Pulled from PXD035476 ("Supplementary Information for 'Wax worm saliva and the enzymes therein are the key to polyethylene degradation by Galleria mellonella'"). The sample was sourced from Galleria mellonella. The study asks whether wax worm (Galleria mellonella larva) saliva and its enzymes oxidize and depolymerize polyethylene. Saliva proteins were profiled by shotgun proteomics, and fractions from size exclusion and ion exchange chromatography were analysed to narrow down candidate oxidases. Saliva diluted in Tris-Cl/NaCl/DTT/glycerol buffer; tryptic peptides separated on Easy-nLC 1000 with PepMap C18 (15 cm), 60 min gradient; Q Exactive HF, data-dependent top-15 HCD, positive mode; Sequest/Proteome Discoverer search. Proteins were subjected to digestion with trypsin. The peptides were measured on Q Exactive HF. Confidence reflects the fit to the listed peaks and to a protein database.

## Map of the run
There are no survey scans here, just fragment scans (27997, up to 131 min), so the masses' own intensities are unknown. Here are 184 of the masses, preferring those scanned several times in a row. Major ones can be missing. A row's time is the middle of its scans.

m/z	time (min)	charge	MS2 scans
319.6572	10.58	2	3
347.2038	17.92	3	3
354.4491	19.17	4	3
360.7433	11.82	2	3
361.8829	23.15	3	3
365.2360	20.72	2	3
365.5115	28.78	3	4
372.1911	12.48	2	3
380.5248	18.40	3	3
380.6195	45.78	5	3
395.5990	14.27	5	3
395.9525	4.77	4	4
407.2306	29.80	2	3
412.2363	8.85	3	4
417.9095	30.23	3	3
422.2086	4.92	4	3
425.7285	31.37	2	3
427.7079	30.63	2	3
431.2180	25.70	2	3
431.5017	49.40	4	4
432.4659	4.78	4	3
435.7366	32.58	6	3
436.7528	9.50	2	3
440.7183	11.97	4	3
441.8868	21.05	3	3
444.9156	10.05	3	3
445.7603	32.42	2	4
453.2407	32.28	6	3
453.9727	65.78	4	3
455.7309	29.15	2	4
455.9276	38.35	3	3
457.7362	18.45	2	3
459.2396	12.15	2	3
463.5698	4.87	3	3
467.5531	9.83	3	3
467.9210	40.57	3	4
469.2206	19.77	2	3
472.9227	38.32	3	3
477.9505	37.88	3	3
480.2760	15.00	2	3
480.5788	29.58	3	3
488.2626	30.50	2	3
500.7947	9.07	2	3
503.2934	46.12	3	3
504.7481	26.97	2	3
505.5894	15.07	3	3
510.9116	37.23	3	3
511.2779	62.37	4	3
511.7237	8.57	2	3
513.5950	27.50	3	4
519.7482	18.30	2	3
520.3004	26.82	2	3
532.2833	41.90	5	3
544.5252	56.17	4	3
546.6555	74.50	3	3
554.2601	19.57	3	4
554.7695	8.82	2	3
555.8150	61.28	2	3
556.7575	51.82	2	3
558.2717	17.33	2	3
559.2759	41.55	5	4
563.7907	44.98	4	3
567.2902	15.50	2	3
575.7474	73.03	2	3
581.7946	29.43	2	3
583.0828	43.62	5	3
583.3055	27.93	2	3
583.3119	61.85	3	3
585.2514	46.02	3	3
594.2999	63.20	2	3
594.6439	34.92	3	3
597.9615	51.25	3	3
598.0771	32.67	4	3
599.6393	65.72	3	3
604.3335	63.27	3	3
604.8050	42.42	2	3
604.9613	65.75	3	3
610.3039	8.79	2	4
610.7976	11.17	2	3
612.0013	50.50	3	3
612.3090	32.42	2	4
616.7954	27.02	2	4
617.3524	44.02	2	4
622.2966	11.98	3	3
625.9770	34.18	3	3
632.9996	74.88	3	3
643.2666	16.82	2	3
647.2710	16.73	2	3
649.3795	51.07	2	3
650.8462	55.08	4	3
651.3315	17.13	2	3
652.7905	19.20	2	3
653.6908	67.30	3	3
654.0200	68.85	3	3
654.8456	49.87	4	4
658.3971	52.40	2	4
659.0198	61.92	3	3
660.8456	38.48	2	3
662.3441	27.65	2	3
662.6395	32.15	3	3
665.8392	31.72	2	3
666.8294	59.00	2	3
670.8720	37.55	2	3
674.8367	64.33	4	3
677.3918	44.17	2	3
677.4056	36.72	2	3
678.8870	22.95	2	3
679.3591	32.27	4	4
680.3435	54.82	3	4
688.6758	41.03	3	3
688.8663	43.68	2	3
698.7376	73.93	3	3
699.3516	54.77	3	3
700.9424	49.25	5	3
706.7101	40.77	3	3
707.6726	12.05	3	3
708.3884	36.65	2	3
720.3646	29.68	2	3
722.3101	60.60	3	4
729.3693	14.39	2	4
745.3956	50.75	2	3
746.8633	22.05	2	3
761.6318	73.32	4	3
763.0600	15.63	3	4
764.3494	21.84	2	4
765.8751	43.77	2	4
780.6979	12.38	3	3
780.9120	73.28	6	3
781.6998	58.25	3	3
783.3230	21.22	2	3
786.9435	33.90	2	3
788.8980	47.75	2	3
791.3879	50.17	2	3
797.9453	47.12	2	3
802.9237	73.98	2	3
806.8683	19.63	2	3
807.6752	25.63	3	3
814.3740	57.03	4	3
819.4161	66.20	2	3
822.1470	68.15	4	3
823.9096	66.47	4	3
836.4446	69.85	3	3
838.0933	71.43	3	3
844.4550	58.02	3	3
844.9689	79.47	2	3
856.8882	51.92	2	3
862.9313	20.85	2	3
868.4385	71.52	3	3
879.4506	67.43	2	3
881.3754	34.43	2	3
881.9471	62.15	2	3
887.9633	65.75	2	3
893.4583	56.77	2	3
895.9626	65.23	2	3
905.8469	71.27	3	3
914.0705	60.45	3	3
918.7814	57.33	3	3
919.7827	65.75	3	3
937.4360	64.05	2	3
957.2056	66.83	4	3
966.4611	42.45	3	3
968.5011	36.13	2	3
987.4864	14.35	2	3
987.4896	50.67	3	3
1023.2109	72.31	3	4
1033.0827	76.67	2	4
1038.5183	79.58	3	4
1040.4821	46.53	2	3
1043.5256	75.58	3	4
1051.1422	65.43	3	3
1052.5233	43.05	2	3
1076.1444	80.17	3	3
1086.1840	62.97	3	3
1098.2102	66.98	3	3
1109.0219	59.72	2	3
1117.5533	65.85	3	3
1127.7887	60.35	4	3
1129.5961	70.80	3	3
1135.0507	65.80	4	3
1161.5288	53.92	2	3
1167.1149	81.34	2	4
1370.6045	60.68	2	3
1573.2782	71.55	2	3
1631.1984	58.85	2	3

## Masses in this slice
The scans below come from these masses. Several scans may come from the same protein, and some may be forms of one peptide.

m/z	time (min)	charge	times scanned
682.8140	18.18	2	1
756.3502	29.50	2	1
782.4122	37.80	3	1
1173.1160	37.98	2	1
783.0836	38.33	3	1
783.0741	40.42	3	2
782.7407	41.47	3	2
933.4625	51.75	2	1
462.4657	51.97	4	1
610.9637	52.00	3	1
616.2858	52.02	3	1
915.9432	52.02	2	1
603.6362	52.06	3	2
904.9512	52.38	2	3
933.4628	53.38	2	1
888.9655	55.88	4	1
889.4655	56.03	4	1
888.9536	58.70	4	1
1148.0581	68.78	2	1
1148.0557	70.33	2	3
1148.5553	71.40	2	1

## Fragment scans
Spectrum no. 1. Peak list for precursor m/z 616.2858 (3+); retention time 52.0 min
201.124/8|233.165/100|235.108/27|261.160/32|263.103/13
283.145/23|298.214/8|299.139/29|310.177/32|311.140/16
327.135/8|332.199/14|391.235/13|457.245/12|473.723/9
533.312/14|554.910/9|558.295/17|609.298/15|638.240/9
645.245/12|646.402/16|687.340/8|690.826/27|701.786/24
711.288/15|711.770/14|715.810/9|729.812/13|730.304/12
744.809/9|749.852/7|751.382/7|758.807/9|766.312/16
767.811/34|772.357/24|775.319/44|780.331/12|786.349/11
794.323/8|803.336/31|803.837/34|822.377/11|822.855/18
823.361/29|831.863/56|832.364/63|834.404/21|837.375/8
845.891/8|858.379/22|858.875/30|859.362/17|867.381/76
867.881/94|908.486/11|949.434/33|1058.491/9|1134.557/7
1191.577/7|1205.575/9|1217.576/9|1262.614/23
Shortlist:
- IALFIAEGGPEC[Carbamidomethyl]FQEK and a calcium ion in place of two protons (+37.947 Da), position not fixed by the fragments (confidence 35%)
- none of these (confidence 65%)
Protein: 27 kDa hemolymph protein (P83632), if the peptide is right
What each peak is: 867.881 (y15^2 M+1); 867.381 (y15^2); 832.364 (y14^2 M+1); 831.863 (y14^2); 775.319 (y13^2); 858.875 (y15-17^2); 823.361 (y14-18^2 M+1); 701.786 (y12^2); 858.379 (y15-18^2); 822.855 (y14-18^2); 766.312 (y13-18^2); 332.199 (internal ALF); 645.245 (y11^2); 554.910 (y14^3); 298.214 (b3)

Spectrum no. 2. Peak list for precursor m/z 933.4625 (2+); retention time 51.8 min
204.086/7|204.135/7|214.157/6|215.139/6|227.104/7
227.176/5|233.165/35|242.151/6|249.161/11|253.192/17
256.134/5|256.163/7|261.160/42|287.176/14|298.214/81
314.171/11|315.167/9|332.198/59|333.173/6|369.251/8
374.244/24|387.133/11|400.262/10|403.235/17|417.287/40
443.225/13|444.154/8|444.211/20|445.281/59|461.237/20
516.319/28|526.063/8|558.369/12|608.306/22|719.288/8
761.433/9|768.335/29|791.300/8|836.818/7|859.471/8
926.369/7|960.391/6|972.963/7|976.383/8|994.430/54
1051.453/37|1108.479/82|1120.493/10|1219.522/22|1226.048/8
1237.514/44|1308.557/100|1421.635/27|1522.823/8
Shortlist:
- IALFIAEGGPEC[Carbamidomethyl]FQEK[Carbamidomethyl] (confidence 45%)
- IALFIAEGGPEC[Carbamidomethyl]FQE[Carbamidomethyl]K (confidence 30%)
- none of these (confidence 25%)
Too few site-determining ions to place the modification firmly.
Protein: 27 kDa hemolymph protein (P83632), if the peptide is right
What each peak is, assuming the first: 1308.557 (y11); 1108.479 (y9); 298.214 (b3); 445.281 (b4); 332.198 (internal ALF); 994.430 (y7); 1237.514 (y10); 261.160 (internal LF); 417.287 (a4); 1051.453 (y8); 233.165 (internal LF-28); 768.335 (y5); 1421.635 (y12); 374.244 (internal LFI); 1219.522 (y10-18); 608.306 (y4); 461.237 (y3); 444.211 (y3-17); 443.225 (y3-18); 558.369 (b5); 387.133 (internal PEC[Carbamidomethyl]); 314.171 (internal IAE); 315.167 (y2-18); 791.300 (internal PEC[Carbamidomethyl]FQE); 444.154 (internal GPEC[Carbamidomethyl]); 204.135 (y1); 227.104 (internal PE); 333.173 (y2)

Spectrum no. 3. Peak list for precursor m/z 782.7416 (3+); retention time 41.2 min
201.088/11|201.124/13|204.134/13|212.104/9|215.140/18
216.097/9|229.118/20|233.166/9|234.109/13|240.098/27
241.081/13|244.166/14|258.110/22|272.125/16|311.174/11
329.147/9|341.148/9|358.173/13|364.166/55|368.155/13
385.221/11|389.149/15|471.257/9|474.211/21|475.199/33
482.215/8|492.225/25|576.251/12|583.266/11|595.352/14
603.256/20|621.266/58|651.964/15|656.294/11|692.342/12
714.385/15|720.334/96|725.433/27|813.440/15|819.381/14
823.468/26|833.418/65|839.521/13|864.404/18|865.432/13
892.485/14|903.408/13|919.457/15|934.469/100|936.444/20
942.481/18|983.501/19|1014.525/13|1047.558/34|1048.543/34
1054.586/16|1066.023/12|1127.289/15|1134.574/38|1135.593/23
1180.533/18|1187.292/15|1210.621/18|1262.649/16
Shortlist:
- LKNN[Deamidated]VGSVEAAQSLTLVEQC[Carbamidomethyl]GK (confidence 45%)
- LKN[Deamidated]NVGSVEAAQSLTLVEQC[Carbamidomethyl]GK (confidence 40%)
- none of these (confidence 15%)
Too few site-determining ions to place the modification firmly.
Protein: 27 kDa hemolymph protein (P83632)
What each peak is, assuming the first: 934.469 (y8); 720.334 (y6); 833.418 (y7); 621.266 (y5); 364.166 (y3); 1134.574 (y10); 1047.558 (y9); 475.199 (y4-17); 240.098 (internal EQ-18); 492.225 (y4); 258.110 (internal EQ); 474.211 (y4-18); 603.256 (y5-18); 229.118 (internal VE); 983.501 (b19-17^2); 942.481 (b9); 215.140 (internal LT); 272.125 (internal N[Deamidated]VG); 1262.649 (y11); 813.440 (b8); 714.385 (b7); 358.173 (internal KNN[Deamidated]); 201.124 (internal SL); 204.134 (y2); 201.088 (internal EA); 329.147 (internal NN[Deamidated]V); 471.257 (b4); 216.097 (internal QS)

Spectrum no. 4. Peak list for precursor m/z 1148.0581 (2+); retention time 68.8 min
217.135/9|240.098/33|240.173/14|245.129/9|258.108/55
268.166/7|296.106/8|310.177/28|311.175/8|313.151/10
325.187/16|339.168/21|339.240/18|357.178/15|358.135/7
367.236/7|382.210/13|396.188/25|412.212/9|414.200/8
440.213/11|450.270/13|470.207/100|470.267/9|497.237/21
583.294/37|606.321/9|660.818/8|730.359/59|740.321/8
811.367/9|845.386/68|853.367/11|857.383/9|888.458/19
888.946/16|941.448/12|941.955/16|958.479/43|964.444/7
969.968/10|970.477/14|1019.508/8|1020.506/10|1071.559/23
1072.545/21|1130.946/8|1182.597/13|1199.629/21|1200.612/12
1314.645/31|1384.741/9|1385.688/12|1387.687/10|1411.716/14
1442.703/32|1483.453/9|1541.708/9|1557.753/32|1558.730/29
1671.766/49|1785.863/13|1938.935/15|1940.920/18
Shortlist:
- EQVGPINN[Deamidated]GADQLIDFIC[Carbamidomethyl]YK (confidence 95%)
Protein: 27 kDa hemolymph protein (P83632)
What each peak is: 470.207 (y3); 845.386 (y6); 730.359 (y5); 258.108 (b2); 1671.766 (y14); 958.479 (y7); 583.294 (y4); 240.098 (b2-18); 1557.753 (y13); 1442.703 (y12); 1314.645 (y10); 310.177 (y2); 396.188 (b4-18); 1071.559 (y8); 339.168 (b3-18); 497.237 (internal PINN[Deamidated]G); 1199.629 (y9); 941.955 (y16^2 M+1); 325.187 (internal PIN); 1938.935 (y17); 357.178 (b3); 970.477 (y17^2 M+1); 1182.597 (y9-17); 382.210 (internal QVGP); 1385.688 (y11); 941.448 (y16^2); 440.213 (internal PINN[Deamidated]); 969.968 (y17^2); 606.321 (b6-18); 414.200 (b4); 1019.508 (y18^2); 964.444 (b10-17); 358.135 (internal NN[Deamidated]GA); 367.236 (internal VGPI); 268.166 (internal GPI)

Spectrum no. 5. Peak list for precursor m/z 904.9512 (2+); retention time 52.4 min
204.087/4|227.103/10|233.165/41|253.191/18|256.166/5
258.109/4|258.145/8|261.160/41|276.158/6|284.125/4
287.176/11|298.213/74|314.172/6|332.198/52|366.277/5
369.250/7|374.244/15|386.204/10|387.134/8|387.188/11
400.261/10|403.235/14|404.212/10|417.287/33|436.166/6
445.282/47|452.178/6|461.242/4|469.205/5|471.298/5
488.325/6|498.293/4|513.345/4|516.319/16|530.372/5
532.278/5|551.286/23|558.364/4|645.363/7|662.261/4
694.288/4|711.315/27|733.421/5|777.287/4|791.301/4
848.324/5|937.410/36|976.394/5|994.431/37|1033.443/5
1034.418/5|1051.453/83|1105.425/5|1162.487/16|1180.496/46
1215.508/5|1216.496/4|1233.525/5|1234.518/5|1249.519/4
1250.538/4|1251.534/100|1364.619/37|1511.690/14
Shortlist:
- IALFIAEGGPEC[Carbamidomethyl]FQEK (confidence 99%)
Protein: 27 kDa hemolymph protein (P83632)
What each peak is: 1251.534 (y11); 1051.453 (y9); 298.213 (b3); 332.198 (internal ALF); 445.282 (b4); 1180.496 (y10); 233.165 (internal LF-28); 261.160 (internal LF); 1364.619 (y12); 994.431 (y8); 937.410 (y7); 417.287 (a4); 711.315 (y5); 551.286 (y4); 1162.487 (y10-18); 374.244 (internal LFI); 1511.690 (y13); 387.188 (y3-17); 227.103 (internal PE); 404.212 (y3); 386.204 (y3-18); 258.145 (y2-18); 387.134 (internal PEC[Carbamidomethyl]); 436.166 (internal C[Carbamidomethyl]FQ); 276.158 (y2); 314.172 (internal IAE); 1234.518 (y11-17); 1233.525 (y11-18); 1034.418 (y9-17); 1033.443 (y9-18); 530.372 (a5); 284.125 (internal GPE); 662.261 (internal PEC[Carbamidomethyl]FQ); 258.109 (internal QE); 461.242 (internal FIAE); 558.364 (b5); 694.288 (y5-17); 791.301 (internal PEC[Carbamidomethyl]FQE)

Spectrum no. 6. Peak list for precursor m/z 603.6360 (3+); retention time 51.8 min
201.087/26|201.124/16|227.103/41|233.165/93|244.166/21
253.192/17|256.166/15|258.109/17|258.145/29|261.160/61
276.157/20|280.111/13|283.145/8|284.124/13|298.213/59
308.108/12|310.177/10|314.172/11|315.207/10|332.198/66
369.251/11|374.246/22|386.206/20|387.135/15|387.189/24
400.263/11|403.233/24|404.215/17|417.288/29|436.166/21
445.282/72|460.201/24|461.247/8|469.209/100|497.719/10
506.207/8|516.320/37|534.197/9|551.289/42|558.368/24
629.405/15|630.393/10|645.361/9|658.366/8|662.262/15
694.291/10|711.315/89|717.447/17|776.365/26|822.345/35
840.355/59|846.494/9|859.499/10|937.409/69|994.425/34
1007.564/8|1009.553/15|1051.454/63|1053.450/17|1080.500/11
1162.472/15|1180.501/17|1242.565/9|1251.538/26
Same neutral mass as scan 5, at another charge. Shared peaks include scan 5's y3, y4, y5, y7, y8, y9, y10 and y11.
Shortlist:
- IALFIAEGGPEC[Carbamidomethyl]FQEK (confidence 99%)
Protein: 27 kDa hemolymph protein (P83632)
What each peak is: 469.209 (y7^2); 233.165 (internal LF-28); 711.315 (y5); 445.282 (b4); 937.409 (y7); 332.198 (internal ALF); 1051.454 (y9); 261.160 (internal LF); 840.355 (y6); 298.213 (b3); 551.289 (y4); 227.103 (internal PE); 822.345 (y6-18); 994.425 (y8); 258.145 (y2-18); 417.288 (a4); 1251.538 (y11); 201.087 (internal AE); 460.201 (y7-18^2); 387.189 (y3-17); 558.368 (b5); 374.246 (internal LFI); 436.166 (internal C[Carbamidomethyl]FQ); 386.206 (y3-18); 276.157 (y2); 1180.501 (y10); 404.215 (y3); 258.109 (internal QE); 387.135 (internal PEC[Carbamidomethyl]); 1162.472 (y10-18); 629.405 (b6); 662.262 (internal PEC[Carbamidomethyl]FQ); 280.111 (internal C[Carbamidomethyl]F-28); 284.124 (internal GPE); 308.108 (internal C[Carbamidomethyl]F); 314.172 (internal IAE); 497.719 (y8^2); 694.291 (y5-17)

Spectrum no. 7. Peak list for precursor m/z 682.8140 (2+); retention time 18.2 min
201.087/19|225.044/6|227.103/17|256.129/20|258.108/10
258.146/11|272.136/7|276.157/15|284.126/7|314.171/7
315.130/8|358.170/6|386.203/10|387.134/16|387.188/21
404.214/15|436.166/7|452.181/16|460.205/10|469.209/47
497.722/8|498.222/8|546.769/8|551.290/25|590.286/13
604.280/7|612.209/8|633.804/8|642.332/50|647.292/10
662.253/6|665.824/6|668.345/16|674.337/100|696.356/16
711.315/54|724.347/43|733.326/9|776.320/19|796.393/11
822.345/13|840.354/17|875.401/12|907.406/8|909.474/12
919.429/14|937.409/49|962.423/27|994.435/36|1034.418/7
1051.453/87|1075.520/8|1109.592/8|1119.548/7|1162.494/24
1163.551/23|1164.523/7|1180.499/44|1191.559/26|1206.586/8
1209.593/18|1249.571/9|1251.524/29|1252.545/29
Relative to scan 6, this peptide measures about 444.27 Da lighter. Recurring here: that scan's y6, y7, y7^2, y8, y8^2, y9, y10 and y11.
Shortlist:
- IAEGGPEC[Carbamidomethyl]FQEK (confidence 99%)
Protein: 27 kDa hemolymph protein (P83632)
What each peak is: 1051.453 (y9); 711.315 (y5); 937.409 (y7); 469.209 (y7^2); 1180.499 (y10); 994.435 (y8); 1251.524 (y11); 551.290 (y4); 1162.494 (y10-18); 387.188 (y3-17); 201.087 (internal AE); 840.354 (y6); 227.103 (internal PE); 387.134 (internal PEC[Carbamidomethyl]); 404.214 (y3); 276.157 (y2); 822.345 (y6-18); 258.146 (y2-18); 460.205 (y7-18^2); 386.203 (y3-18); 258.108 (internal QE); 498.222 (y8^2 M+1); 497.722 (y8^2); 315.130 (internal AEGG); 436.166 (internal C[Carbamidomethyl]FQ); 314.171 (b3); 1034.418 (y9-17); 284.126 (internal GPE)

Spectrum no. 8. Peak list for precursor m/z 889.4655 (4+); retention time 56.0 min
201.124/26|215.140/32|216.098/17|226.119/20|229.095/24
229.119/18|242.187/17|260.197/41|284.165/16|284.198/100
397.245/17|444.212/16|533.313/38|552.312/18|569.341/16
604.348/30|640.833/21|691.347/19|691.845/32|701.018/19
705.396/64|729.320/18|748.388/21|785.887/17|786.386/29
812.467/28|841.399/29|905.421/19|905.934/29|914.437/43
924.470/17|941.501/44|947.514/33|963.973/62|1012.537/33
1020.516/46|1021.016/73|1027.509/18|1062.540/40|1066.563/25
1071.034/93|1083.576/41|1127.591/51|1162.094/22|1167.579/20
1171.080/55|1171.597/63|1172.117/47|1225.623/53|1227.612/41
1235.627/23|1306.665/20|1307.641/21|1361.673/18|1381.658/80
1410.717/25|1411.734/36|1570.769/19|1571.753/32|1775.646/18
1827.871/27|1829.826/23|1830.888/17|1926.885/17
Shortlist:
- LKNNVGSVEAAQSLTLVEQC[Carbamidomethyl]GKYDELTAC[Carbamidomethyl]IIK as its M+3 isotope (confidence 98%)
Protein: 27 kDa hemolymph protein (P83632)
What each peak is: 1071.034 (y18^2); 1021.016 (y17^2 M+1); 705.396 (y6); 963.973 (y16^2); 1171.080 (y20^2); 1225.623 (y10); 1127.591 (y19^2); 1020.516 (y17^2); 941.501 (b9); 914.437 (y15^2); 1083.576 (b11); 260.197 (y2); 1062.540 (y9); 533.313 (y4); 1411.734 (b14); 947.514 (y8); 1012.537 (b10); 215.140 (internal LT); 604.348 (y5); 841.399 (y14-17^2); 786.386 (y13^2 M+1); 905.934 (y15-17^2); 812.467 (b8); 1827.871 (y15); 201.124 (internal SL); 1066.563 (b11-17); 1410.717 (y12); 229.095 (internal NN); 1162.094 (y20-18^2); 640.833 (b13-18^2); 748.388 (b15-17^2); 905.421 (y15-18^2); 1570.769 (y13); 552.312 (b5-17); 229.119 (internal VE); 1361.673 (y24-18^2); 216.098 (internal QS); 242.187 (b2); 785.887 (y13^2); 924.470 (b9-17); 569.341 (b5)

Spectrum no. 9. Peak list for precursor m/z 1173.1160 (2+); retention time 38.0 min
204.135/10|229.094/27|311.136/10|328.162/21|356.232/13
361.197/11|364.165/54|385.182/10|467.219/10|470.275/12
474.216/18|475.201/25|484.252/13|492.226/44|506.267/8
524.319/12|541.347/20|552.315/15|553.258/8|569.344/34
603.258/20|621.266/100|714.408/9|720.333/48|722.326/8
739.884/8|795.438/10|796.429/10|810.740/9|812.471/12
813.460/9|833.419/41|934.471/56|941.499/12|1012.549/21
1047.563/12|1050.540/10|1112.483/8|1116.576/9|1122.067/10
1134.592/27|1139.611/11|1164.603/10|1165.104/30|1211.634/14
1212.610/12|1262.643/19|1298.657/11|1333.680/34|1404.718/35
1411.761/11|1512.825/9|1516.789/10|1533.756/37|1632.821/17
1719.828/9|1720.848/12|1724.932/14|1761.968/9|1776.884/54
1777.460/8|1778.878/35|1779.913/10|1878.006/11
Shortlist:
- LKNNVGSVEAAQSLTLVEQC[Carbamidomethyl]GK (confidence 99%)
Protein: 27 kDa hemolymph protein (P83632)
What each peak is: 621.266 (y5); 934.471 (y8); 364.165 (y3); 1776.884 (y17); 720.333 (y6); 492.226 (y4); 833.419 (y7); 1533.756 (y14); 1404.718 (y13); 569.344 (b5); 1333.680 (y12); 229.094 (internal NN); 1134.592 (y10); 475.201 (y4-17); 328.162 (internal NNV); 1012.549 (b10); 541.347 (a5); 603.258 (y5-18); 1262.643 (y11); 474.216 (y4-18); 1632.821 (y15); 552.315 (b5-17); 1211.634 (b12); 1724.932 (b17); 356.232 (b3); 1047.563 (y9); 941.499 (b9); 470.275 (b4); 812.471 (b8); 1298.657 (b13); 1411.761 (b14); 1164.603 (parent-17^2); 385.182 (internal NNVG); 204.135 (y2); 795.438 (b8-17); 1719.828 (y16); 1512.825 (b15); 813.460 (b16^2); 1116.576 (y21^2)

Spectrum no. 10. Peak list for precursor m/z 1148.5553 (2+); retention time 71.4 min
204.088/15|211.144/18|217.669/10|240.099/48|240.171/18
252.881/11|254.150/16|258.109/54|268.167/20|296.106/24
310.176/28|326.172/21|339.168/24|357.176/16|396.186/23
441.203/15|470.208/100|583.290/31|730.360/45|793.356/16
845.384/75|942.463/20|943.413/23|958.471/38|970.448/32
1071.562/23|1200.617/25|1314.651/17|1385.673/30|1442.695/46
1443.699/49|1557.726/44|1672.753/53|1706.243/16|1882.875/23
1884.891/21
Against scan 4, this peptide measures about 0.99 Da heavier. The peaks in common include that scan's y5, y6, y7, y8, y10, y11, y12 and y13. Shifted by that mass, divided by the ion's charge: scan 4's y14 to 1672.753, y17^2 to 970.448.
Shortlist:
- EQVGPIN[Deamidated]N[Deamidated]GADQLIDFIC[Carbamidomethyl]YK (confidence 75%)
- EQVGPINN[Deamidated]GADQLIDFIC[Carbamidomethyl]YK as its M+1 isotope (confidence 15%)
Deamidation and a 13C precursor both add about 1 Da.
Protein: 27 kDa hemolymph protein (P83632)
What each peak is, assuming the first: 470.208 (y3); 845.384 (y6); 258.109 (b2); 1672.753 (y14); 1443.699 (y12 M+1); 240.099 (b2-18); 1442.695 (y12); 730.360 (y5); 1557.726 (y13); 958.471 (y7); 970.448 (y17^2); 583.290 (y4); 1385.673 (y11); 310.176 (y2); 339.168 (b3-18); 1071.562 (y8); 1882.875 (y16); 396.186 (b4-18); 326.172 (internal PIN[Deamidated]); 268.167 (internal GPI); 211.144 (internal PI); 1314.651 (y10); 357.176 (b3); 254.150 (internal VGP)

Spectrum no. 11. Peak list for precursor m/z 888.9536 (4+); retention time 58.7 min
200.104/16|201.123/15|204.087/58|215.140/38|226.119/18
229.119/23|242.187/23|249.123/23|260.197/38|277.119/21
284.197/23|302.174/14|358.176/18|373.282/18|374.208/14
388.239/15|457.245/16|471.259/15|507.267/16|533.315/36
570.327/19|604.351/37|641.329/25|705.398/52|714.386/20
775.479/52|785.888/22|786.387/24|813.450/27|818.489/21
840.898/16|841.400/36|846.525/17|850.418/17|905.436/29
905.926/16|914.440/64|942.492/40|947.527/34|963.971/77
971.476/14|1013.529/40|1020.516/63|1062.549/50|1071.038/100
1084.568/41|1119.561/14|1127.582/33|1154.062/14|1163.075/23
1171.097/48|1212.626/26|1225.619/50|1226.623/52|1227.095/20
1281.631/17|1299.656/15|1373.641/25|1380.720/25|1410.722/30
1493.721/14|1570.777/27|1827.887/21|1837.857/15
Shortlist:
- LKNN[Deamidated]VGSVEAAQSLTLVEQC[Carbamidomethyl]GKYDELTAC[Carbamidomethyl]IIK (confidence 50%)
- LKN[Deamidated]NVGSVEAAQSLTLVEQC[Carbamidomethyl]GKYDELTAC[Carbamidomethyl]IIK (confidence 45%)
Too few site-determining ions to place the modification firmly.
Protein: 27 kDa hemolymph protein (P83632)
What each peak is, assuming the first: 1071.038 (y18^2); 963.971 (y16^2); 914.440 (y15^2); 1020.516 (y17^2); 705.398 (y6); 1226.623 (y21-17^2); 1225.619 (y10); 1062.549 (y9); 1171.097 (y20^2); 1084.568 (b11); 1013.529 (b10); 942.492 (b9); 215.140 (internal LT); 260.197 (y2); 604.351 (y5); 841.400 (y14-17^2); 533.315 (y4); 947.527 (y8); 1127.582 (y19^2); 905.436 (y15-18^2); 813.450 (b8); 1570.777 (y13); 1212.626 (b12); 641.329 (b13-18^2); 786.387 (y13^2 M+1); 229.119 (internal VE); 242.187 (b2); 785.888 (y13^2); 818.489 (y7); 714.386 (b7); 570.327 (b5); 373.282 (y3); 358.176 (internal KNN[Deamidated]); 905.926 (y15-17^2); 200.104 (internal AQ); 457.245 (internal KNN[Deamidated]V); 507.267 (b10^2); 201.123 (internal SL); 1299.656 (b13); 471.259 (b4); 302.174 (internal SLT)

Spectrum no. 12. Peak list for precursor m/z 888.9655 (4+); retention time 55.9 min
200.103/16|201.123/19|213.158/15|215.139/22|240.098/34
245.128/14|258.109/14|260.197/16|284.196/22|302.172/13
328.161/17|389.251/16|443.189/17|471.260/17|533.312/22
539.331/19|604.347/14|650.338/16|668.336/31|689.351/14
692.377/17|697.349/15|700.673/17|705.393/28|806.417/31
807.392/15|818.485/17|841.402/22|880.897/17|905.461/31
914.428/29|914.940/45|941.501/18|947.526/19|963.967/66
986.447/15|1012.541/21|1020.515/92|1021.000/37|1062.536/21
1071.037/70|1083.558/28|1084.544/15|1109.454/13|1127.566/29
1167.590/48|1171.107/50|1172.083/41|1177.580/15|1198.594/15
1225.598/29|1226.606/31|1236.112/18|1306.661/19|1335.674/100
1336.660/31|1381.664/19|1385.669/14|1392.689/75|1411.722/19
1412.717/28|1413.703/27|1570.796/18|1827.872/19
Shortlist:
- LKNNVGSVEAAQSLTLVEQC[Carbamidomethyl]GKYDELTAC[Carbamidomethyl]IIK as its M+1 isotope (confidence 95%)
Protein: 27 kDa hemolymph protein (P83632)
What each peak is: 1335.674 (y11-18); 1020.515 (y17^2); 1071.037 (y18^2); 963.967 (y16^2); 1171.107 (y20^2); 240.098 (internal EQ-18); 1226.606 (y21-17^2); 1336.660 (y11-17); 914.428 (y15^2); 1225.598 (y10); 1127.566 (y19^2); 705.393 (y6); 1083.558 (b11); 215.139 (internal LT); 533.312 (y4); 841.402 (y14-17^2); 1062.536 (y9); 1012.541 (b10); 947.526 (y8); 1411.722 (y25-17^2); 1827.872 (y15); 201.123 (internal SL); 941.501 (b9); 818.485 (y7); 471.260 (b9^2); 328.161 (internal NNV); 200.103 (internal AQ); 260.197 (y2); 213.158 (internal LV); 697.349 (y12-17^2); 604.347 (y5); 258.109 (internal EQ); 302.172 (internal SLT)

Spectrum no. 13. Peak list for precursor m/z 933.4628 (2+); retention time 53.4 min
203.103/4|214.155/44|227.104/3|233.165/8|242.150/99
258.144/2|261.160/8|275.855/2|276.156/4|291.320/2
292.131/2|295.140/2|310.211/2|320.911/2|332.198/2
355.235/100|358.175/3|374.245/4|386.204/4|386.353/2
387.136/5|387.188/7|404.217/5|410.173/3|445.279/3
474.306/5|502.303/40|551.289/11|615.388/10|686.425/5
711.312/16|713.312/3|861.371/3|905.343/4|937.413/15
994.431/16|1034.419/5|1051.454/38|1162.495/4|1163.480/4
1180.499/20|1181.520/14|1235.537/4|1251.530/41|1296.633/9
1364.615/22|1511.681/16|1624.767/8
Compared with scan 5, this peptide measures about 57.02 Da heavier. Shared peaks include that scan's y5, y7, y8, y9, y10, y11, y12 and y13. Shifted by that mass: scan 5's b3 to 355.235, b4 to 502.303, b5 to 615.388.
Shortlist:
- [Carbamidomethyl]-IALFIAEGGPEC[Carbamidomethyl]FQEK (confidence 75%)
- none of these (confidence 25%)
Protein: 27 kDa hemolymph protein (P83632), if the peptide is right
What each peak is: 355.235 (b3); 242.150 (b2); 214.155 (a2); 1251.530 (y11); 502.303 (b4); 1051.454 (y9); 1364.615 (y12); 1180.499 (y10); 711.312 (y5); 994.431 (y8); 1511.681 (y13); 937.413 (y7); 551.289 (y4); 615.388 (b5); 261.160 (internal LF); 233.165 (internal LF-28); 1624.767 (y14); 387.188 (y3-17); 387.136 (internal PEC[Carbamidomethyl]); 404.217 (y3); 474.306 (a4); 686.425 (b6); 1034.419 (y9-17); 1162.495 (y10-18); 386.204 (y3-18); 374.245 (internal LFI); 1163.480 (y10-17); 276.156 (y2); 227.104 (internal PE); 445.279 (internal ALFI); 258.144 (y2-18); 332.198 (internal ALF)

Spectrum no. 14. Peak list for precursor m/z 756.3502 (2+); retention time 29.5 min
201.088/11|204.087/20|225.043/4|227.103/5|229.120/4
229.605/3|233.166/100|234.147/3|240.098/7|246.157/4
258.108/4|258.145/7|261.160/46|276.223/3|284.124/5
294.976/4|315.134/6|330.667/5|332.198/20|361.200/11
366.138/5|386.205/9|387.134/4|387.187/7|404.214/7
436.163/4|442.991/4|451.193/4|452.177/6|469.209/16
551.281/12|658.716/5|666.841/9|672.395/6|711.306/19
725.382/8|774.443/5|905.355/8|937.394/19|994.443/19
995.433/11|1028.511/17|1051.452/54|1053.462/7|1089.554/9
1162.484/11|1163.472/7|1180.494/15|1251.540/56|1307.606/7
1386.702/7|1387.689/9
Relative to scan 7, the neutral mass is about 147.07 Da heavier. The peaks in common include that scan's y3, y4, y5, y7^2, y8, y9, y10 and y11.
Shortlist:
- FIAEGGPEC[Carbamidomethyl]FQEK (confidence 99%)
Protein: 27 kDa hemolymph protein (P83632)
What each peak is: 233.166 (a2); 1251.540 (y11); 1051.452 (y9); 261.160 (b2); 332.198 (b3); 994.443 (y8); 711.306 (y5); 469.209 (y7^2); 1180.494 (y10); 551.281 (y4); 201.088 (internal AE); 1162.484 (y10-18); 386.205 (y3-18); 1163.472 (y10-17); 387.187 (y3-17); 404.214 (y3); 258.145 (y2-18); 240.098 (internal QE-18); 284.124 (internal GPE); 227.103 (internal PE); 387.134 (internal PEC[Carbamidomethyl]); 436.163 (internal C[Carbamidomethyl]FQ); 258.108 (internal QE)

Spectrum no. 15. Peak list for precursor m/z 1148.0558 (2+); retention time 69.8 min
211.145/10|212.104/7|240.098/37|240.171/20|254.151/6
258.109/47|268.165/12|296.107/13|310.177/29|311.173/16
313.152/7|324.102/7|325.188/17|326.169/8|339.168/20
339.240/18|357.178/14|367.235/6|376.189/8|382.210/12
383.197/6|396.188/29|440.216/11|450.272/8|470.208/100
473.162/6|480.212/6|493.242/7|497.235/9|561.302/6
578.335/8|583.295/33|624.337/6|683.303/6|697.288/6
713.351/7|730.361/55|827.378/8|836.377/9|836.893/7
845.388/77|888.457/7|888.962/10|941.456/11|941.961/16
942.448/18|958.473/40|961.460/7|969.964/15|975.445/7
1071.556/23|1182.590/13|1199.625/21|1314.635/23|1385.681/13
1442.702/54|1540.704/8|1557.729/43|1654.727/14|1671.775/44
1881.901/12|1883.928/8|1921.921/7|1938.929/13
Same precursor as scan 4. The peaks in common include scan 4's y10, y11, y12, y13, y14, y16^2, y17 and y17^2.
Shortlist:
- EQVGPINN[Deamidated]GADQLIDFIC[Carbamidomethyl]YK (confidence 99%)
Protein: 27 kDa hemolymph protein (P83632)
What each peak is: 470.208 (y3); 845.388 (y6); 730.361 (y5); 1442.702 (y12); 258.109 (b2); 1671.775 (y14); 1557.729 (y13); 958.473 (y7); 240.098 (b2-18); 583.295 (y4); 310.177 (y2); 396.188 (b4-18); 1314.635 (y10); 1071.556 (y8); 1199.625 (y9); 339.168 (b3-18); 325.188 (internal PIN); 941.961 (y16^2 M+1); 969.964 (y17^2); 357.178 (b3); 1385.681 (y11); 1182.590 (y9-17); 1938.929 (y17); 296.107 (internal C[Carbamidomethyl]Y-28); 382.210 (internal QVGP); 268.165 (internal GPI); 1881.901 (y16); 941.456 (y16^2); 440.216 (internal PINN[Deamidated]); 211.145 (internal PI); 497.235 (internal PINN[Deamidated]G); 1540.704 (y13-17); 827.378 (y6-18); 376.189 (internal IDF); 961.460 (y17-17^2); 493.242 (b5-18); 324.102 (internal C[Carbamidomethyl]Y); 1921.921 (y17-17); 254.151 (internal VGP); 367.235 (internal VGPI); 624.337 (b6)

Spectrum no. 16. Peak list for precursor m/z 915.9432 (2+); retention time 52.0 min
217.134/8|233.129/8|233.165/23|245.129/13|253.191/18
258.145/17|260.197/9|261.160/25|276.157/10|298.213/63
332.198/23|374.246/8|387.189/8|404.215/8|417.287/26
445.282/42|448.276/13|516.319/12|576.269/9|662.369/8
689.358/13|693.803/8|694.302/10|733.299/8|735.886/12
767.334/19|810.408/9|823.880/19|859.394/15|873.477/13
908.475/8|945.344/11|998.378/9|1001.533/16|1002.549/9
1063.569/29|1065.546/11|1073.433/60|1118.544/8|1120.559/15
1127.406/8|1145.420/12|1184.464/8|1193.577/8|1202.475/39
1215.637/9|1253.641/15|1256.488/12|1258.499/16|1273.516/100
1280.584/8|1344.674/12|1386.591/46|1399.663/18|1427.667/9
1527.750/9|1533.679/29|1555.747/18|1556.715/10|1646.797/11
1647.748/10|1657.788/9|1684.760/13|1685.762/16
Compared with scan 5, this peptide measures about 21.98 Da heavier. Recurring here: scan 5's b3, b4, y2 and y3. Moved by the same mass: that scan's y9 to 1073.433, y10 to 1202.475, y11 to 1273.516, y12 to 1386.591, y13 to 1533.679.
Shortlist:
- IALFIAEGGPEC[Carbamidomethyl]FQEK with a sodium ion in place of a proton (+21.982 Da); the site is not settled (confidence 90%)
Protein: 27 kDa hemolymph protein (P83632)
What each peak is: 1273.516 (y11); 298.213 (b3); 1073.433 (y9); 1386.591 (y12); 445.282 (b4); 1202.475 (y10); 1533.679 (y13); 417.287 (a4); 261.160 (internal LF); 332.198 (internal ALF); 233.165 (internal LF-28); 823.880 (y14^2); 767.334 (y13^2); 1555.747 (b14); 1399.663 (a13); 258.145 (y2-18); 1685.762 (b15 M+1); 1120.559 (b11); 859.394 (y15^2); 1684.760 (b15); 1256.488 (y11-17); 694.302 (y12^2 M+1); 276.157 (y2); 1427.667 (b13); 1184.464 (y10-18); 1280.584 (b12); 693.803 (y12^2); 387.189 (y3-17); 404.215 (y3); 374.246 (internal LFI)

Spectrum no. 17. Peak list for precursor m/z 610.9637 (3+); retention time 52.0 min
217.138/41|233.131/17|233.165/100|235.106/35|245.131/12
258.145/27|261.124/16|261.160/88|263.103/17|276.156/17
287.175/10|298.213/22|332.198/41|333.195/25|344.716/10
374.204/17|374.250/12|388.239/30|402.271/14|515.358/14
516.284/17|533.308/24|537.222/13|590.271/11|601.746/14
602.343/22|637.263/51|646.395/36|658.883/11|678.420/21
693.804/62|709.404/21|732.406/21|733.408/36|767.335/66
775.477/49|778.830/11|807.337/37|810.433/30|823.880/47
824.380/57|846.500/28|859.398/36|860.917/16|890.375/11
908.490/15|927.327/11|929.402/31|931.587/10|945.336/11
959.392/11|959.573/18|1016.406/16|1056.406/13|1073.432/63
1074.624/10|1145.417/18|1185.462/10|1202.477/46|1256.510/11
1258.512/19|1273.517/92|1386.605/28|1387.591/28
Same neutral mass as scan 16, in a different charge state and at about the same time. Recurring here: scan 16's y9, y10, y11, y12, y12^2, y13^2, y14^2 and y15^2.
Shortlist:
- IALFIAEGGPEC[Carbamidomethyl]FQEK, carrying a sodium ion in place of a proton (+21.982 Da) at an undetermined site (confidence 90%)
Protein: 27 kDa hemolymph protein (P83632)
What each peak is: 1273.517 (y11); 767.335 (y13^2); 1073.432 (y9); 693.804 (y12^2); 824.380 (y14^2 M+1); 637.263 (y11^2); 823.880 (y14^2); 1202.477 (y10); 332.198 (internal ALF); 859.398 (y15^2); 1386.605 (y12); 258.145 (y2-18); 298.213 (b3); 276.156 (y2); 1016.406 (y8); 601.746 (y10^2); 1056.406 (y9-17); 537.222 (y9^2); 959.392 (y7); 1185.462 (y10-17)

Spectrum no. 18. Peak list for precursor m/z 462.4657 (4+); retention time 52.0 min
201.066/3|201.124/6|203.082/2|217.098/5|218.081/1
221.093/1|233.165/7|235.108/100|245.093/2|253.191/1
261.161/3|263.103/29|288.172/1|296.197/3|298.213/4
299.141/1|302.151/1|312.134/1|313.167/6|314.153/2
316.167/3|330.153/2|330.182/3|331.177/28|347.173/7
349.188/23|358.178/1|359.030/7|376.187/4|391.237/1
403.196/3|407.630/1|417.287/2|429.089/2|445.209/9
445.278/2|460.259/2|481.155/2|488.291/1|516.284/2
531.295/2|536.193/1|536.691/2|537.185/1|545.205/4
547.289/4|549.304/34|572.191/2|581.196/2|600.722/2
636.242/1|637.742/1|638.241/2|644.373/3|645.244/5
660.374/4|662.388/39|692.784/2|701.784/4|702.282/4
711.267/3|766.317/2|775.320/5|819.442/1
Shortlist: unidentified

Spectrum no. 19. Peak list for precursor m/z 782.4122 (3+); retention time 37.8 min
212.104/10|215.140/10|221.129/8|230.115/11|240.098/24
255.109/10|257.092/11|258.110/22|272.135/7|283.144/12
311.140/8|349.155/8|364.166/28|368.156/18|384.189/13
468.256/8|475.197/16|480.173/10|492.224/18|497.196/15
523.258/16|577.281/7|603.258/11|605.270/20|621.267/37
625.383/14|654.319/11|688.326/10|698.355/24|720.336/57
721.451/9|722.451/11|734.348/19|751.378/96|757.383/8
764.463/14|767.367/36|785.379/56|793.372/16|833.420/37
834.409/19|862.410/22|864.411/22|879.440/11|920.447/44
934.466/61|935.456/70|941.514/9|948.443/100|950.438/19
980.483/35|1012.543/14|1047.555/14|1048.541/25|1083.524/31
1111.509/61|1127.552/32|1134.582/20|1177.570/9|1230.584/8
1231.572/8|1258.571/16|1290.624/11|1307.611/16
The same neutral mass as scan 9, at another charge and at about the same time. Recurring here: that scan's y3, y4, y5, y6, y7, y8, y9 and y10.
Shortlist:
- LKNNVGSVEAAQSLTLVEQC[Carbamidomethyl]GK (confidence 99%)
Protein: 27 kDa hemolymph protein (P83632)
What each peak is: 934.466 (y8); 720.336 (y6); 833.420 (y7); 621.267 (y5); 364.166 (y3); 1134.582 (y10); 492.224 (y4); 475.197 (y4-17); 1012.543 (b10); 1047.555 (y9); 603.258 (y5-18); 941.514 (b9); 311.140 (y5^2)

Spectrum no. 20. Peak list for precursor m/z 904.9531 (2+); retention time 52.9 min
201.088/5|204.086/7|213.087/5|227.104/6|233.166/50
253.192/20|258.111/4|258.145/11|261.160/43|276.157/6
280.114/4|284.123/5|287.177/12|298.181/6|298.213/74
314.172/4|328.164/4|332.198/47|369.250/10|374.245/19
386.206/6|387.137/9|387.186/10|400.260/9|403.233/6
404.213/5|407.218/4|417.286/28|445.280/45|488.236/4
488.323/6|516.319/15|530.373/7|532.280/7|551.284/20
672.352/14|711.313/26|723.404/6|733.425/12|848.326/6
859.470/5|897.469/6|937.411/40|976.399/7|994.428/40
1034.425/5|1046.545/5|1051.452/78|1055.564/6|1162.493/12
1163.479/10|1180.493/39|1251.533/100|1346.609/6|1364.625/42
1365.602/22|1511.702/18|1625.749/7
Same precursor as scan 5. Recurring here: that scan's y5, y7, y8, y9, y10, y11, y12 and y13.
Shortlist:
- IALFIAEGGPEC[Carbamidomethyl]FQEK (confidence 99%)
Protein: 27 kDa hemolymph protein (P83632)
What each peak is: 1251.533 (y11); 1051.452 (y9); 298.213 (b3); 233.166 (internal LF-28); 332.198 (internal ALF); 445.280 (b4); 261.160 (internal LF); 1364.625 (y12); 937.411 (y7); 994.428 (y8); 1180.493 (y10); 417.286 (a4); 711.313 (y5); 551.284 (y4); 374.245 (internal LFI); 1511.702 (y13); 1162.493 (y10-18); 258.145 (y2-18); 1163.479 (y10-17); 387.186 (y3-17); 387.137 (internal PEC[Carbamidomethyl]); 227.104 (internal PE); 386.206 (y3-18); 276.157 (y2); 1346.609 (y12-18); 1034.425 (y9-17); 404.213 (y3); 201.088 (internal AE); 284.123 (internal GPE); 258.111 (internal QE); 314.172 (internal IAE)

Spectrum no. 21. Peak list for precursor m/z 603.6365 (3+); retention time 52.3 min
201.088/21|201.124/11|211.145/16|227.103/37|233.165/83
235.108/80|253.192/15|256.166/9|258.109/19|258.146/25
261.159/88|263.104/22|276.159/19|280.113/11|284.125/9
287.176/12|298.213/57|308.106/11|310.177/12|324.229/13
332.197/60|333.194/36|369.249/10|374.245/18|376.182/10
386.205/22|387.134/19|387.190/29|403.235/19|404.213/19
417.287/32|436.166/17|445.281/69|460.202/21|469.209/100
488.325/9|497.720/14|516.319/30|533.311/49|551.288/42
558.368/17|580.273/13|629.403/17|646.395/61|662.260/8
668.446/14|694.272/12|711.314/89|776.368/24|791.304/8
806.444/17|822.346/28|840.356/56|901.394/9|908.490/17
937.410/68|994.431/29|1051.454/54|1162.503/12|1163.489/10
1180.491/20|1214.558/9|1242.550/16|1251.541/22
The same neutral mass as scan 5, at another charge and at about the same time. Shared peaks include scan 5's y3, y4, y5, y7, y8, y9, y10 and y11.
Shortlist:
- IALFIAEGGPEC[Carbamidomethyl]FQEK (confidence 99%)
Protein: 27 kDa hemolymph protein (P83632)
What each peak is: 469.209 (y7^2); 711.314 (y5); 261.159 (internal LF); 233.165 (internal LF-28); 445.281 (b4); 937.410 (y7); 332.197 (internal ALF); 298.213 (b3); 840.356 (y6); 1051.454 (y9); 551.288 (y4); 227.103 (internal PE); 417.287 (a4); 994.431 (y8); 387.190 (y3-17); 822.346 (y6-18); 258.146 (y2-18); 386.205 (y3-18); 1251.541 (y11); 460.202 (y7-18^2); 201.088 (internal AE); 1180.491 (y10); 404.213 (y3); 387.134 (internal PEC[Carbamidomethyl]); 258.109 (internal QE); 276.159 (y2); 374.245 (internal LFI); 558.368 (b5); 629.403 (b6); 436.166 (internal C[Carbamidomethyl]FQ); 497.720 (y8^2); 280.113 (internal C[Carbamidomethyl]F-28); 308.106 (internal C[Carbamidomethyl]F); 284.125 (internal GPE); 791.304 (internal PEC[Carbamidomethyl]FQE); 662.260 (internal PEC[Carbamidomethyl]FQ)

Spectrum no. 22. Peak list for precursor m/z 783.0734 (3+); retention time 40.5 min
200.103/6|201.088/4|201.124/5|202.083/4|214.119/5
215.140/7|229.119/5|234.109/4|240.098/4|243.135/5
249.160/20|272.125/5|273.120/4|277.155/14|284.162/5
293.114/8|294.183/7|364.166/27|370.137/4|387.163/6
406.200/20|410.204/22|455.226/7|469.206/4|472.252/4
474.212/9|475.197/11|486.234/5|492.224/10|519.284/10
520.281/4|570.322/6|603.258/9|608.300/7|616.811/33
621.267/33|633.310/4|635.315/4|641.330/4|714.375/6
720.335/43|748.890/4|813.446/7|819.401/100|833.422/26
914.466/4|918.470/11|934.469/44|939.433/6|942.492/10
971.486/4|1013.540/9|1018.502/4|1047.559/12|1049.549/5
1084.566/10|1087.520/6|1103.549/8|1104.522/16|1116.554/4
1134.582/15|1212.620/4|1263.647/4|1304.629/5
Shortlist:
- LKN[Deamidated]NVGSVEAAQSLTLVEQC[Carbamidomethyl]GK as its M+1 isotope (confidence 90%)
Protein: 27 kDa hemolymph protein (P83632)
What each peak is: 934.469 (y8); 720.335 (y6); 621.267 (y5); 364.166 (y3); 833.422 (y7); 1134.582 (y10); 277.155 (b5-17^2); 1047.559 (y9); 475.197 (y4-17); 1084.566 (b11); 492.224 (y4); 942.492 (b9); 1013.540 (b10); 603.258 (y5-18); 474.212 (y4-18); 813.446 (b8); 215.140 (internal LT); 200.103 (internal AQ); 570.322 (b5); 714.375 (b7); 229.119 (internal VE); 214.119 (internal NV); 201.124 (internal SL); 272.125 (internal EAA); 641.330 (b13-18^2); 201.088 (internal EA); 748.890 (b15-17^2); 1212.620 (b12)

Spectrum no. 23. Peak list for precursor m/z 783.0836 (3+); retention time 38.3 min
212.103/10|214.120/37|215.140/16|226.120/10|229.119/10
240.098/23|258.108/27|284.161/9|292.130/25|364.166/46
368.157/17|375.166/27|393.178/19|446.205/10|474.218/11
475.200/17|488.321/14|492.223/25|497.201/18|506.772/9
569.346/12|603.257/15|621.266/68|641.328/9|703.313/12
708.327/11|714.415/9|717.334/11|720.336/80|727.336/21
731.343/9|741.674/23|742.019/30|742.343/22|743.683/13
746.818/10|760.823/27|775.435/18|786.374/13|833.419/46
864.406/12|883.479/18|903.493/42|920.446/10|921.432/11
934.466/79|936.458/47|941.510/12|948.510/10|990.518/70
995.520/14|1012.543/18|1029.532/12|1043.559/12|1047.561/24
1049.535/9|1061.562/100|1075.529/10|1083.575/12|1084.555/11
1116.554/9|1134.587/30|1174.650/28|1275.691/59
Shortlist:
- LKNNVGSVEAAQSLTLVEQC[Carbamidomethyl]GK as its M+2 isotope (confidence 99%)
Protein: 27 kDa hemolymph protein (P83632)
What each peak is: 720.336 (y6); 934.466 (y8); 621.266 (y5); 364.166 (y3); 833.419 (y7); 1134.587 (y10); 492.223 (y4); 1047.561 (y9); 1012.543 (b10); 475.200 (y4-17); 603.257 (y5-18); 995.520 (b10-17); 569.346 (b5); 1029.532 (y9-18); 703.313 (y6-17); 1083.575 (b11); 941.510 (b9); 506.772 (b10^2); 641.328 (b13-17^2); 1116.554 (y21^2)

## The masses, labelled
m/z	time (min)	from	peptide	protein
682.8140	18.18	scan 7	IAEGGPEC[Carbamidomethyl]FQEK	27 kDa hemolymph protein (P83632)
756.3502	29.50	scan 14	FIAEGGPEC[Carbamidomethyl]FQEK	27 kDa hemolymph protein (P83632)
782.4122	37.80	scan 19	LKNNVGSVEAAQSLTLVEQC[Carbamidomethyl]GK	27 kDa hemolymph protein (P83632)
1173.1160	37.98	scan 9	LKNNVGSVEAAQSLTLVEQC[Carbamidomethyl]GK	27 kDa hemolymph protein (P83632)
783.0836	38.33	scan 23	LKNNVGSVEAAQSLTLVEQC[Carbamidomethyl]GK as its M+2 isotope	27 kDa hemolymph protein (P83632)
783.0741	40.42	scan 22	LKN[Deamidated]NVGSVEAAQSLTLVEQC[Carbamidomethyl]GK as its M+1 isotope	27 kDa hemolymph protein (P83632)
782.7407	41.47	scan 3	LKNN[Deamidated]VGSVEAAQSLTLVEQC[Carbamidomethyl]GK (site uncertain)	27 kDa hemolymph protein (P83632)
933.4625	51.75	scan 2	IALFIAEGGPEC[Carbamidomethyl]FQEK[Carbamidomethyl] (only a guess)	27 kDa hemolymph protein (P83632), if the peptide is right
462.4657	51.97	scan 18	unlabelled	-
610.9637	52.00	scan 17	IALFIAEGGPEC[Carbamidomethyl]FQEK, carrying a sodium ion in place of a proton (+21.982 Da) at an undetermined site	27 kDa hemolymph protein (P83632)
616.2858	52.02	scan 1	IALFIAEGGPEC[Carbamidomethyl]FQEK and a calcium ion in place of two protons (+37.947 Da), position not fixed by the fragments (only a guess)	27 kDa hemolymph protein (P83632), if the peptide is right
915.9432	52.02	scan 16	IALFIAEGGPEC[Carbamidomethyl]FQEK, carrying a sodium ion in place of a proton (+21.982 Da) at an undetermined site	27 kDa hemolymph protein (P83632)
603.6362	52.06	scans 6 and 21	IALFIAEGGPEC[Carbamidomethyl]FQEK	27 kDa hemolymph protein (P83632)
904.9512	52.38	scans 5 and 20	IALFIAEGGPEC[Carbamidomethyl]FQEK	27 kDa hemolymph protein (P83632)
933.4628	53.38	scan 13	[Carbamidomethyl]-IALFIAEGGPEC[Carbamidomethyl]FQEK (uncertain)	27 kDa hemolymph protein (P83632), if the peptide is right
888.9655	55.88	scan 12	LKNNVGSVEAAQSLTLVEQC[Carbamidomethyl]GKYDELTAC[Carbamidomethyl]IIK as its M+1 isotope	27 kDa hemolymph protein (P83632)
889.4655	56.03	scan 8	LKNNVGSVEAAQSLTLVEQC[Carbamidomethyl]GKYDELTAC[Carbamidomethyl]IIK as its M+3 isotope	27 kDa hemolymph protein (P83632)
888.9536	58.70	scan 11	LKNN[Deamidated]VGSVEAAQSLTLVEQC[Carbamidomethyl]GKYDELTAC[Carbamidomethyl]IIK (site uncertain)	27 kDa hemolymph protein (P83632)
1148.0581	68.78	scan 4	EQVGPINN[Deamidated]GADQLIDFIC[Carbamidomethyl]YK	27 kDa hemolymph protein (P83632)
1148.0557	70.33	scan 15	EQVGPINN[Deamidated]GADQLIDFIC[Carbamidomethyl]YK	27 kDa hemolymph protein (P83632)
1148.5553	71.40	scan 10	EQVGPIN[Deamidated]N[Deamidated]GADQLIDFIC[Carbamidomethyl]YK (uncertain)	27 kDa hemolymph protein (P83632)

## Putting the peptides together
- Scans 3, 4, 5, 6, 7, 8, 9, 10, 11, 12, 14, 15, 16, 17, 19, 20, 21, 22 and 23: 6 peptides of 27 kDa hemolymph protein (P83632). These scans cover residues 120-139, 144-159 and 170-201 of its 236 residues. Scans 1, 2 and 13 may belong here too.